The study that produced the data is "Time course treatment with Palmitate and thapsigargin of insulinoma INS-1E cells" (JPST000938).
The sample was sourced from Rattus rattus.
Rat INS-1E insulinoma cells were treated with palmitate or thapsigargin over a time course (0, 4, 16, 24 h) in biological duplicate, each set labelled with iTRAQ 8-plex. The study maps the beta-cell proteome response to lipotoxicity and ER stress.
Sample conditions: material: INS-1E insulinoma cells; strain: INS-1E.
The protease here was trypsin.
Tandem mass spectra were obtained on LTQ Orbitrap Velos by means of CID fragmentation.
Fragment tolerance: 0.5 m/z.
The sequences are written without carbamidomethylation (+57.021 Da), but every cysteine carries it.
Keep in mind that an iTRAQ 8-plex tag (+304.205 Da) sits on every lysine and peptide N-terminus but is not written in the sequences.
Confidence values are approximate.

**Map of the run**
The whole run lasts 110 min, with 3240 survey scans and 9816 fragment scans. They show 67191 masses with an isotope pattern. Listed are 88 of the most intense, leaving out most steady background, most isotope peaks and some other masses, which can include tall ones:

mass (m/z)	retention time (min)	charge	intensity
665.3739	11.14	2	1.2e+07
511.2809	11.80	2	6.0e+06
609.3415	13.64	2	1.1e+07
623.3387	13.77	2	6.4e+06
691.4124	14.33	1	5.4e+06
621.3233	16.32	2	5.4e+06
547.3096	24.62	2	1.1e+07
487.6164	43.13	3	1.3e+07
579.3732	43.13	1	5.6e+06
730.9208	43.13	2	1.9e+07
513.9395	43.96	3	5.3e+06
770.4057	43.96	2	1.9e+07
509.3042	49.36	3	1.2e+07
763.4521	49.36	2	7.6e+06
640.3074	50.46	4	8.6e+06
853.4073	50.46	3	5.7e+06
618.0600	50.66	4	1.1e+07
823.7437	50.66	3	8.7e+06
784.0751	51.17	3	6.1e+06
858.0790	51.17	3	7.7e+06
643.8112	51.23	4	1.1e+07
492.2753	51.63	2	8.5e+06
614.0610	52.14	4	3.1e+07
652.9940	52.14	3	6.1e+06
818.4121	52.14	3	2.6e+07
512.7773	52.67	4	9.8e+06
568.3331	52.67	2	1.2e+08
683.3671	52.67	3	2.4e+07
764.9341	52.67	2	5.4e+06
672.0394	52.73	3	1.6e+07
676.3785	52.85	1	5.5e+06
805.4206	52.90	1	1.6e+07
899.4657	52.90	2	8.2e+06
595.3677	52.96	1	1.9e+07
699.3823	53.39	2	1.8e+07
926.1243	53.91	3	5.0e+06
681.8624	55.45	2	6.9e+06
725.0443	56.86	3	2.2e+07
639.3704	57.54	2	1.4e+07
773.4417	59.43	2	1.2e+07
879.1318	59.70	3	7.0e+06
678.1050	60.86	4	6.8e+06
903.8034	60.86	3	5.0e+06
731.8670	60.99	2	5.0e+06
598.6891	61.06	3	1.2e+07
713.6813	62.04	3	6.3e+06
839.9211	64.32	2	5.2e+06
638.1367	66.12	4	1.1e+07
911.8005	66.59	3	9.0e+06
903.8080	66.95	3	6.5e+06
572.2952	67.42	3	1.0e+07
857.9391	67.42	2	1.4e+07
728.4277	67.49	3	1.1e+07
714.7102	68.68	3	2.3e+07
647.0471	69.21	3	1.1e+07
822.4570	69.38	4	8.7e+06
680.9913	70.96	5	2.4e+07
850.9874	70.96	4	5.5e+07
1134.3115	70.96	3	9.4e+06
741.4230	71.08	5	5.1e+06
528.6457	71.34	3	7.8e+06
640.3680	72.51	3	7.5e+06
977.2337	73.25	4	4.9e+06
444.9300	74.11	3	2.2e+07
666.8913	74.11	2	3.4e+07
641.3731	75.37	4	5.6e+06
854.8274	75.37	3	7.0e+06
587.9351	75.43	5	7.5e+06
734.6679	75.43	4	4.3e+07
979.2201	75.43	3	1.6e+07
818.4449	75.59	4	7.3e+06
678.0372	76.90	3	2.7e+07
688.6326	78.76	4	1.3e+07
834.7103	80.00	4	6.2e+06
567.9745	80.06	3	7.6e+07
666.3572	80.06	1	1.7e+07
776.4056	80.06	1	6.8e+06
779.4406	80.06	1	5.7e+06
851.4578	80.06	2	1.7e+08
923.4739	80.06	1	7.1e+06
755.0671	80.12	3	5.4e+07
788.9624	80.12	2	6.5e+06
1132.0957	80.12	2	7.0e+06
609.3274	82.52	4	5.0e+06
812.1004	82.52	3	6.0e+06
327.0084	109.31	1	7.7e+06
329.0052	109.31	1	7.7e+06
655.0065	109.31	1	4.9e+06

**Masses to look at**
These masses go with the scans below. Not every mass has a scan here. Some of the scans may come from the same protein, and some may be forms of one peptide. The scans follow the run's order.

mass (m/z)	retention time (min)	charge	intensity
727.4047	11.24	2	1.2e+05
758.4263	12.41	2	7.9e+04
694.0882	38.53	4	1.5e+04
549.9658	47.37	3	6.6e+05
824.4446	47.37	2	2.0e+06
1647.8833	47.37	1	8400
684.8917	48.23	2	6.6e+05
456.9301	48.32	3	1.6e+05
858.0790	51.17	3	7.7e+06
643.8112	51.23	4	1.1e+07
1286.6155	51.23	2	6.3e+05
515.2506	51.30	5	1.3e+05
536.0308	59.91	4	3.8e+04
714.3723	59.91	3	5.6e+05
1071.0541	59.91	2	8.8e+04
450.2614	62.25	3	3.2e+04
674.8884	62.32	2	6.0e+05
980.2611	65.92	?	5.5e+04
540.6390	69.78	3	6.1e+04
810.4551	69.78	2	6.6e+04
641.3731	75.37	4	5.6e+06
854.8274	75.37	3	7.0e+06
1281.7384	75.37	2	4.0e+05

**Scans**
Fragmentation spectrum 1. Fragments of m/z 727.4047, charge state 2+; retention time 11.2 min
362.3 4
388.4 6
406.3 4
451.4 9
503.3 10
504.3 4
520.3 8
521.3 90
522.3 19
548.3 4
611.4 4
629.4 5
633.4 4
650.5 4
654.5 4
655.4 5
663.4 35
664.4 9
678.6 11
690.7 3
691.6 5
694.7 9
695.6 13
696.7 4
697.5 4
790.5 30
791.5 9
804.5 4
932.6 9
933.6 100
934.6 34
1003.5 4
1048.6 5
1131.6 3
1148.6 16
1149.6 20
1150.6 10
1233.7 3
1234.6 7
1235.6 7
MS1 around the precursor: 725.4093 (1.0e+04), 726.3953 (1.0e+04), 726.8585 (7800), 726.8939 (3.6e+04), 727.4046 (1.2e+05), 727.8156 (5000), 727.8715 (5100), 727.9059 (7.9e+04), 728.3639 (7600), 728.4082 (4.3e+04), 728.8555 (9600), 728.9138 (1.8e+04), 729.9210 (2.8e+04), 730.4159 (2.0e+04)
Explained peaks:
y1 +K	451.4
y3 +QA	650.5
y6 +PGE	933.6
y7 +D	1048.6
b1 +T	406.3
b2 +D	521.3
b5 +PGE	804.5
b6 +Q	932.6
b7 +A	1003.5
y3-NH3	633.4
b2-H2O	503.3
b2-H2O isotope	504.3
y6 isotope	934.6
Best hit: TDPGEQAK [80%]
From: Complement C3 (C3, Q2UVX4, Bos taurus), a common contaminant, if the peptide is right

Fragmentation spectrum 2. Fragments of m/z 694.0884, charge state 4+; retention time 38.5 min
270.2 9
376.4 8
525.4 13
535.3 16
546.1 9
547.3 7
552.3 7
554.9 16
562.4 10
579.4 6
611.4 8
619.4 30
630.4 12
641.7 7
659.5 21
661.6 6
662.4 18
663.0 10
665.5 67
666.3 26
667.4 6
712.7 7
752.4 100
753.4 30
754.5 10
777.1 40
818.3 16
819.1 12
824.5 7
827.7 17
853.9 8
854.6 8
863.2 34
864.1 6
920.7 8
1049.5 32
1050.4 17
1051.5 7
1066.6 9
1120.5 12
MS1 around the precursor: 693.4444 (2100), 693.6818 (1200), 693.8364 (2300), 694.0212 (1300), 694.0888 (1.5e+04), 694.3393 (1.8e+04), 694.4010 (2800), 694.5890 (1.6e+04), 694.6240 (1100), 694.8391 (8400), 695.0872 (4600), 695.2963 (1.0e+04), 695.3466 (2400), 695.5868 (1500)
Explained peaks:
y4	535.3
y6 +GC	752.4
y9 +DT[-18.0106]V	1049.5
y9 2+	525.4
y10 +A	1120.5
y11 2+ +T	611.4
b1 +A	376.4
b5 2+	554.9
b6 2+ +E	619.4
b8 2+ +EG	712.7
b9 2+ +E	777.1
b10 2+ +T	827.7
b11 2+ +A	863.2
b12 2+ +D	920.7
y2-H2O	270.2
y15-H2O 2+	824.5
b11-H2O 2+	853.9
y6 isotope	753.4
y9 isotope	1050.4
Best hit: AGNEKEEGETADT[-18.0106]VGCCSLR [60%]; AGNEKEEGETAD[-18.0106]TVGCCSLR [20%]; AGNEKEEGET[-18.0106]ADTVGCCSLR [10%]
The site of the modification is ambiguous.
From: DNA topoisomerase 1 (Top1, Q9WUL0, Rattus norvegicus)

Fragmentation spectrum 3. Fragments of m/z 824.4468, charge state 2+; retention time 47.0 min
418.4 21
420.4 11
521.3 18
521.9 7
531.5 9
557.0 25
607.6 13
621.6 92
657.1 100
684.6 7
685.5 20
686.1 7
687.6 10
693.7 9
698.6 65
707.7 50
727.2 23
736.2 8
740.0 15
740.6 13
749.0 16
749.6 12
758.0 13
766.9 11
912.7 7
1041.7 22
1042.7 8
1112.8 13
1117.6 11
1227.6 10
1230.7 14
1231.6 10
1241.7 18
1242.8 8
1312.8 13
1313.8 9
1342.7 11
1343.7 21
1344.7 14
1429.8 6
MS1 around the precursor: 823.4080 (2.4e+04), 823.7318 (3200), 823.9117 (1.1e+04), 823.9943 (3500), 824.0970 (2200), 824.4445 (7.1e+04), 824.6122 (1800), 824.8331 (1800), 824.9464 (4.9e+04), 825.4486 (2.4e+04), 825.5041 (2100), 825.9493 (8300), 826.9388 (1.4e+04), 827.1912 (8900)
Explained peaks:
y11	1117.6
y12 +I	1230.7
b1 +L	418.4
b2 +I	531.5
b3 +R	687.6
b6 +GPA	912.7
b7 +E	1041.7
b8 +A	1112.8
b8 2+	557.0
b9 +E	1241.7
b9 2+	621.6
b10 +A	1312.8
b10 2+	657.1
b11 2+ +T	707.7
b12 2+ +T	758.0
b11-H2O 2+	698.6
b7 isotope	1042.7
y12 isotope	1231.6
b9 isotope	1242.8
b10 isotope	1313.8
Best hit: LIRGPAEAEATTD [99%]
From: Twinfilin-1 (Twf1, Q5RJR2, Rattus norvegicus)

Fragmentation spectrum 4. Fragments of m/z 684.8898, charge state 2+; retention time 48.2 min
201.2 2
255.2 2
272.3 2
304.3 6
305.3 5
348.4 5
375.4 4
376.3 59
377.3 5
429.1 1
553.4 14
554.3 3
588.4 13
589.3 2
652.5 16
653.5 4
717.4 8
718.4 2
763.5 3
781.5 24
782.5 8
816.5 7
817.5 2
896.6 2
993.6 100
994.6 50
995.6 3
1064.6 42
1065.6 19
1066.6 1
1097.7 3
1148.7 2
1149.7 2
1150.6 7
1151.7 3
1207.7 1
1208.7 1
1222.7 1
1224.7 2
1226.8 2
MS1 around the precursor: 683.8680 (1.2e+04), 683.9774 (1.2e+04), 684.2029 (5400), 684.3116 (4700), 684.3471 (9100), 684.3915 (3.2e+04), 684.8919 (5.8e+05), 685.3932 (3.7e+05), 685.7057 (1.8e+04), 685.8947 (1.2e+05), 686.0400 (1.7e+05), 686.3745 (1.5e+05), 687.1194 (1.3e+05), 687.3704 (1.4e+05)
Explained peaks:
y2 +PR	272.3
y5 +PLA	553.4
y6 +V	652.5
y7 +E	781.5
y8 +D	896.6
y9 +P	993.6
b1 +A	376.3
b3 +PD	588.4
b4 +E	717.4
b5 +V	816.5
b8 +PLA	1097.7
y2-NH3	255.2
y7-H2O	763.5
a1	348.4
b1 isotope	377.3
y5 isotope	554.3
b3 isotope	589.3
y6 isotope	653.5
b4 isotope	718.4
y7 isotope	782.5
b5 isotope	817.5
y9 isotope	994.6
Best hit: APDEVPLAPR [99%]
From: Adenosine 3'-phospho 5'-phosphosulfate transporter 1 (Slc35b2, F7FLA1, Rattus norvegicus)

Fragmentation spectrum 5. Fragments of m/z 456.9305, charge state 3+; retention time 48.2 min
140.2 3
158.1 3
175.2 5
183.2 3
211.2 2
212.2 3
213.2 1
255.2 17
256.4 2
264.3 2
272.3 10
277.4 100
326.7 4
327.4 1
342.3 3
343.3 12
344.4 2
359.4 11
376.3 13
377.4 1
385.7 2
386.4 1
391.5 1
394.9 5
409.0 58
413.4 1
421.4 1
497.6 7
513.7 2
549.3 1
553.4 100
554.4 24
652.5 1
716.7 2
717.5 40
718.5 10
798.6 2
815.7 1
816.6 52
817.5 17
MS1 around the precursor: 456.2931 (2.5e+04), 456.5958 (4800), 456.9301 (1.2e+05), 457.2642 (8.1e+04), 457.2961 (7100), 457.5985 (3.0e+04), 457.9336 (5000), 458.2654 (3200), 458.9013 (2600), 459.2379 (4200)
The same neutral mass as scan 4, in a different charge state and at about the same time. The peaks in common include scan 4's b1, b4, b5, y2, y5 and y6.
Explained peaks:
y1 +R	175.2
y2 +P	272.3
y3 +A	343.3
y5 +PL	553.4
y5 2+	277.4
y6 +V	652.5
y6 2+	326.7
y9 2+ +PDE	497.6
b1 +A	376.3
b4 +PDE	717.5
b4 2+	359.4
b5 +V	816.6
b5 2+	409.0
y1-NH3	158.1
y2-NH3	255.2
b1 isotope	377.4
y5 isotope	554.4
b4 isotope	718.5
b5 isotope	817.5
Best hit: APDEVPLAPR [99%]
From: Adenosine 3'-phospho 5'-phosphosulfate transporter 1 (Slc35b2, F7FLA1, Rattus norvegicus)

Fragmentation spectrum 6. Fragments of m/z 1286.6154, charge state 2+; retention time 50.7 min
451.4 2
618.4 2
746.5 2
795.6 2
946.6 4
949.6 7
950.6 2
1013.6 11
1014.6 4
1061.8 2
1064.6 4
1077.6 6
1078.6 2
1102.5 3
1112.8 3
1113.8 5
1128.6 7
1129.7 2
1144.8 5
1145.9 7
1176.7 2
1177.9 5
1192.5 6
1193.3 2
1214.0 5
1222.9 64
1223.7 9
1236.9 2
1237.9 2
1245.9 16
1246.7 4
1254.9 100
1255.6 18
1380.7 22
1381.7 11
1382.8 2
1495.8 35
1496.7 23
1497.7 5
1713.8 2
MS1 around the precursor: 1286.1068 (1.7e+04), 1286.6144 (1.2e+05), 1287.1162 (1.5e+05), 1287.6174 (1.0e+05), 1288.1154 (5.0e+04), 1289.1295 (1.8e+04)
Explained peaks:
y1 +K	451.4
y6	1077.6
y7 +D	1192.5
b3 +LAE	618.4
b4 +Q	746.5
b6 +AE	946.6
b7 +R	1102.5
b9 +YD	1380.7
b10 +D	1495.8
b12 +M[+15.9949]A	1713.8
y6 isotope	1078.6
y7 isotope	1193.3
b9 isotope	1381.7
b10 isotope	1496.7
Best hit: LAEQAERYDDM[+15.9949]ATCM[+15.9949]K [99%]
From: 14-3-3 protein theta (Ywhaq, P68255, Rattus norvegicus)

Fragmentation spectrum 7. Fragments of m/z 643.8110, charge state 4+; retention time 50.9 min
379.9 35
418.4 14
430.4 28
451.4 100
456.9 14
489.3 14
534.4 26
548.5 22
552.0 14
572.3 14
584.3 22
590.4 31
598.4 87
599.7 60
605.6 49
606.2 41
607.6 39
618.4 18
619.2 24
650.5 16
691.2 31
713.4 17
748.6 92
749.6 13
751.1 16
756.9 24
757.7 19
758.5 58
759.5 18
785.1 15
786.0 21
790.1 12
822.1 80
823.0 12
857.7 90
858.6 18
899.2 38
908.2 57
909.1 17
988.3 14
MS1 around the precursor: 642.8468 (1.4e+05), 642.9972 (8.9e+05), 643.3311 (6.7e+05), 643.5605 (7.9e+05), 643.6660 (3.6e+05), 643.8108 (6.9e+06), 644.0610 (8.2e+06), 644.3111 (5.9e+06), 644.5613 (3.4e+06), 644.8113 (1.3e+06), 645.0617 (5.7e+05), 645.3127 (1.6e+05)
Explained peaks:
y1 +K	451.4
y2 +M[+15.9949]	598.4
y3 +C	758.5
y3 2+	379.9
y4 2+ +T	430.4
b1 +L	418.4
b2 +A	489.3
b3 +E	618.4
b7 2+	552.0
b9 2+ +YD	691.2
b10 2+ +D	748.6
b11 2+ +M[+15.9949]	822.1
b12 2+ +A	857.7
b13 2+ +T	908.2
b14 2+ +C	988.3
a3	590.4
y3 isotope	759.5
Best hit: LAEQAERYDDM[+15.9949]ATCM[+15.9949]K [99%]
From: 14-3-3 protein theta (Ywhaq, P68255, Rattus norvegicus)

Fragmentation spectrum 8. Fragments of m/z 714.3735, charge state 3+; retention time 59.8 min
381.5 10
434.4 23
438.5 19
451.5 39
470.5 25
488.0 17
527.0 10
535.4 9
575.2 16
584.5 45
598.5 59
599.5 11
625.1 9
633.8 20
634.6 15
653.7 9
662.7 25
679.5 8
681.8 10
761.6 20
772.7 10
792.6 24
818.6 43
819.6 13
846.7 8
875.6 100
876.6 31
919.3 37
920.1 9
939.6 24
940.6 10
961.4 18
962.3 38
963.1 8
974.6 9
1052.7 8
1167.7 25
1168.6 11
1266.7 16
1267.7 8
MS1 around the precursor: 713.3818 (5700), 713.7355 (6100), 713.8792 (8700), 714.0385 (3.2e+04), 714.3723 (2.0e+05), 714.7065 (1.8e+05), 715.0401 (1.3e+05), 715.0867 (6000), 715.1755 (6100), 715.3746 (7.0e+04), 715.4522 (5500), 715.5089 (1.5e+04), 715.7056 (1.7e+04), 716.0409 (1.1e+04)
Explained peaks:
y1 +K	451.5
y2 +M[+15.9949]	598.5
y3 +Y	761.6
y3 2+	381.5
y4 +G	818.6
y5 +G	875.6
y5 2+	438.5
y6 +V	974.6
y6 2+	488.0
b1 +E	434.4
b2 +T	535.4
b4 +SG	679.5
b5 +L	792.6
b6 +M[+15.9949]	939.6
b6 2+	470.5
b7 +L	1052.7
b7 2+	527.0
b8 +D	1167.7
b8 2+	584.5
b9 +V	1266.7
b9 2+	633.8
b10 2+ +G	662.7
b12 2+ +GY	772.7
b9-H2O 2+	625.1
y2 isotope	599.5
y4 isotope	819.6
y5 isotope	876.6
b6 isotope	940.6
b8 isotope	1168.6
b9 isotope	1267.7
Best hit: ETSGLM[+15.9949]LDVGGYM[+15.9949]K [99%]
From: Phospholysine phosphohistidine inorganic pyrophosphate phosphatase (Lhpp, Q5I0D5, Rattus norvegicus)

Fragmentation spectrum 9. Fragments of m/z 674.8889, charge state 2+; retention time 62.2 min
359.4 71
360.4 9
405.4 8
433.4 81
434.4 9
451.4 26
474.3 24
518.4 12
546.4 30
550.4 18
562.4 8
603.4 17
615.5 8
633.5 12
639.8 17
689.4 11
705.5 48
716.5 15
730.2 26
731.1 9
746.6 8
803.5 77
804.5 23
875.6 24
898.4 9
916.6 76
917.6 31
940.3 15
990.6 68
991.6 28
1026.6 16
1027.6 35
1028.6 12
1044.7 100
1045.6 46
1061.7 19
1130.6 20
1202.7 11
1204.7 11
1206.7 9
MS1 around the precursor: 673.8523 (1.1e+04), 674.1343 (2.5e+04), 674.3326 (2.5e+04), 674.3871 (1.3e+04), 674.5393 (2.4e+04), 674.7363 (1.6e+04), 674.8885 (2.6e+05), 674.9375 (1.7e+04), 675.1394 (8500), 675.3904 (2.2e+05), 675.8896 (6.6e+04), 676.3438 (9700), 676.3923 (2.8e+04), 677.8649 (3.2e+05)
Explained peaks:
y3 +ALR	359.4
y4 +D	474.3
y5 +E	603.4
y6 +L	716.5
y7 +S	803.5
y8 +I	916.6
b1 +Q	433.4
b2 +I	546.4
b3 +S	633.5
b4 +L	746.6
b5 +E	875.6
b6 +D	990.6
b7 +A	1061.7
b3-H2O	615.5
b7-NH3	1044.7
a1	405.4
a2	518.4
y3 isotope	360.4
b1 isotope	434.4
y7 isotope	804.5
y8 isotope	917.6
b6 isotope	991.6
b7-NH3 isotope	1045.6
Best hit: QISLEDALR [99%]
From: Biliverdin reductase A (Blvra, P46844, Rattus norvegicus)

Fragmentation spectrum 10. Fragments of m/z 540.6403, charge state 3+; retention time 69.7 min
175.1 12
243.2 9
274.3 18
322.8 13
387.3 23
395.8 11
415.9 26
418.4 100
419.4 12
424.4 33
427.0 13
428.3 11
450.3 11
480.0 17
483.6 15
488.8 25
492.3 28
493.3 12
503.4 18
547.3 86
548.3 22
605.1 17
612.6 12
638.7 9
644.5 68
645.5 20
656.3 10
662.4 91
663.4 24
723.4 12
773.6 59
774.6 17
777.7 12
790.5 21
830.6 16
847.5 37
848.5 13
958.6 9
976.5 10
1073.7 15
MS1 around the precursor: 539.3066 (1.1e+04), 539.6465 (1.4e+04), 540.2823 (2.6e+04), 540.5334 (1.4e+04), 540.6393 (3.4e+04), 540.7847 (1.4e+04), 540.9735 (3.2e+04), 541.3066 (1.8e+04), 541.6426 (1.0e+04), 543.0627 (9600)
Explained peaks:
y1 +R	175.1
y3 +FQ	450.3
y4 +P	547.3
y4 2+	274.3
y5 +D	662.4
y6 +Q	790.5
y6 2+	395.8
y7 +G	847.5
y7 2+	424.4
y8 +E	976.5
y8 2+	488.8
b1 +L	418.4
b3 +IL	644.5
b4 +E	773.6
b5 +G	830.6
b6 +Q	958.6
b7 +D	1073.7
b10 2+ +PFQ	723.4
a2	503.4
y5-H2O 2+ or b3 2+	322.8
b5 2+ or y7-NH3 2+	415.9
b6 2+ or y8-H2O 2+	480.0
b1 isotope	419.4
y4 isotope	548.3
b3 isotope	645.5
y5 isotope	663.4
b4 isotope	774.6
y7 isotope	848.5
Best hit: LILEGQDPFQR [99%]
From: ubiquitinyl hydrolase 1 (Usp38, D3Z8K5, Rattus norvegicus)

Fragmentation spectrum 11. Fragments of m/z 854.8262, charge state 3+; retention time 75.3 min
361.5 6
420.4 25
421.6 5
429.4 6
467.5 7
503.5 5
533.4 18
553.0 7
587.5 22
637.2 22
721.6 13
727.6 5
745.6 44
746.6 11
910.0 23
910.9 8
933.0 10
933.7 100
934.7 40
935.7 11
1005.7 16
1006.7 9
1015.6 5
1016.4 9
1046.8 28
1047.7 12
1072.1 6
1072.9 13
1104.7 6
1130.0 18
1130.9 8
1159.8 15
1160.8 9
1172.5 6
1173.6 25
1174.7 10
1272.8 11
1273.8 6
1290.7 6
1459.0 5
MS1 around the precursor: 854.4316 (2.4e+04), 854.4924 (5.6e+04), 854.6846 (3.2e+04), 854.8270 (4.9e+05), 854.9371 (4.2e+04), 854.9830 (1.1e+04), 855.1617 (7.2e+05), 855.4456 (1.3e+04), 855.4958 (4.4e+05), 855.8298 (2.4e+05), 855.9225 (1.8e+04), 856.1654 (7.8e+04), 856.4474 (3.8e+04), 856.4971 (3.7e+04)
Explained peaks:
y3 +KNR	721.6
y3 2+	361.5
y5 +PD	933.7
y5 2+	467.5
y6 +L	1046.8
y7 +L	1159.8
y10 +SVL	1459.0
y13 2+ +PYV	910.0
y15 2+ +PD	1015.6
y16 2+ +L	1072.1
b1 +D	420.4
b2 +L	533.4
b4 +PD	745.6
b6 +PY	1005.7
b6 2+	503.5
b7 +V	1104.7
b7 2+	553.0
b9 +SV	1290.7
b4-H2O	727.6
b8-H2O	1173.6
b8-H2O 2+	587.5
y8 2+ or b9-H2O 2+	637.2
y8 or b9-H2O	1272.8
b1 isotope	421.6
b4 isotope	746.6
y5 isotope	934.7
b6 isotope	1006.7
y6 isotope	1047.7
y7 isotope	1160.8
b8-H2O isotope	1174.7
Best hit: DLPDPYVSVLLLPDKNR [99%]
From: Extended synaptotagmin-1 (Esyt1, Q9Z1X1, Rattus norvegicus)

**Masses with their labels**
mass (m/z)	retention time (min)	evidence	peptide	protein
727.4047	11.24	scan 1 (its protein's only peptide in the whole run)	TDPGEQAK (uncertain)	C3 of Bos taurus, a contaminant, if the peptide is right (rests on one peptide)
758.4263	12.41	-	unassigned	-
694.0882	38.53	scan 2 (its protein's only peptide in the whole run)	AGNEKEEGETADT[-18.0106]VGCCSLR (site uncertain)	Top1 (rests on one peptide)
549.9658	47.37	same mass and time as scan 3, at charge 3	LIRGPAEAEATTD	Twf1
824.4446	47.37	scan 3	LIRGPAEAEATTD	Twf1
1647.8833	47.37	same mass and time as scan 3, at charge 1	LIRGPAEAEATTD	Twf1
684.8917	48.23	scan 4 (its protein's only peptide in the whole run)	APDEVPLAPR	Slc35b2 (rests on one peptide)
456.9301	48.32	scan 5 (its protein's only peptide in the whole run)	APDEVPLAPR	Slc35b2 (rests on one peptide)
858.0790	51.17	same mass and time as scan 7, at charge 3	LAEQAERYDDM[+15.9949]ATCM[+15.9949]K	Ywhaq
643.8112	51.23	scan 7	LAEQAERYDDM[+15.9949]ATCM[+15.9949]K	Ywhaq
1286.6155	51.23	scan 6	LAEQAERYDDM[+15.9949]ATCM[+15.9949]K	Ywhaq
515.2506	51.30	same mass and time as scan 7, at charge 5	LAEQAERYDDM[+15.9949]ATCM[+15.9949]K	Ywhaq
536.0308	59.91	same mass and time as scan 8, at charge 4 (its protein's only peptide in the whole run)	ETSGLM[+15.9949]LDVGGYM[+15.9949]K	Lhpp (rests on one peptide)
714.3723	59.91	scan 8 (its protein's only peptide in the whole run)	ETSGLM[+15.9949]LDVGGYM[+15.9949]K	Lhpp (rests on one peptide)
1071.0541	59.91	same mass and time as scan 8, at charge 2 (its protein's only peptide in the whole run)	ETSGLM[+15.9949]LDVGGYM[+15.9949]K	Lhpp (rests on one peptide)
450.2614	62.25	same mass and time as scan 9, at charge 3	QISLEDALR	Blvra
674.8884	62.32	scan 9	QISLEDALR	Blvra
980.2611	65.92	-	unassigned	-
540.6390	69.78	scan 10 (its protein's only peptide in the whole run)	LILEGQDPFQR	Usp38 (rests on one peptide)
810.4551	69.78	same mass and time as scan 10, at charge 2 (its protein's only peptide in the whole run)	LILEGQDPFQR	Usp38 (rests on one peptide)
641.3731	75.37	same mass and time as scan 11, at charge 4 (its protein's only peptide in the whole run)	DLPDPYVSVLLLPDKNR	Esyt1 (rests on one peptide)
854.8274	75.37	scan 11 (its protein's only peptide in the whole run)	DLPDPYVSVLLLPDKNR	Esyt1 (rests on one peptide)
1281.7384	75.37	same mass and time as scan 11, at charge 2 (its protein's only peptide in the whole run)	DLPDPYVSVLLLPDKNR	Esyt1 (rests on one peptide)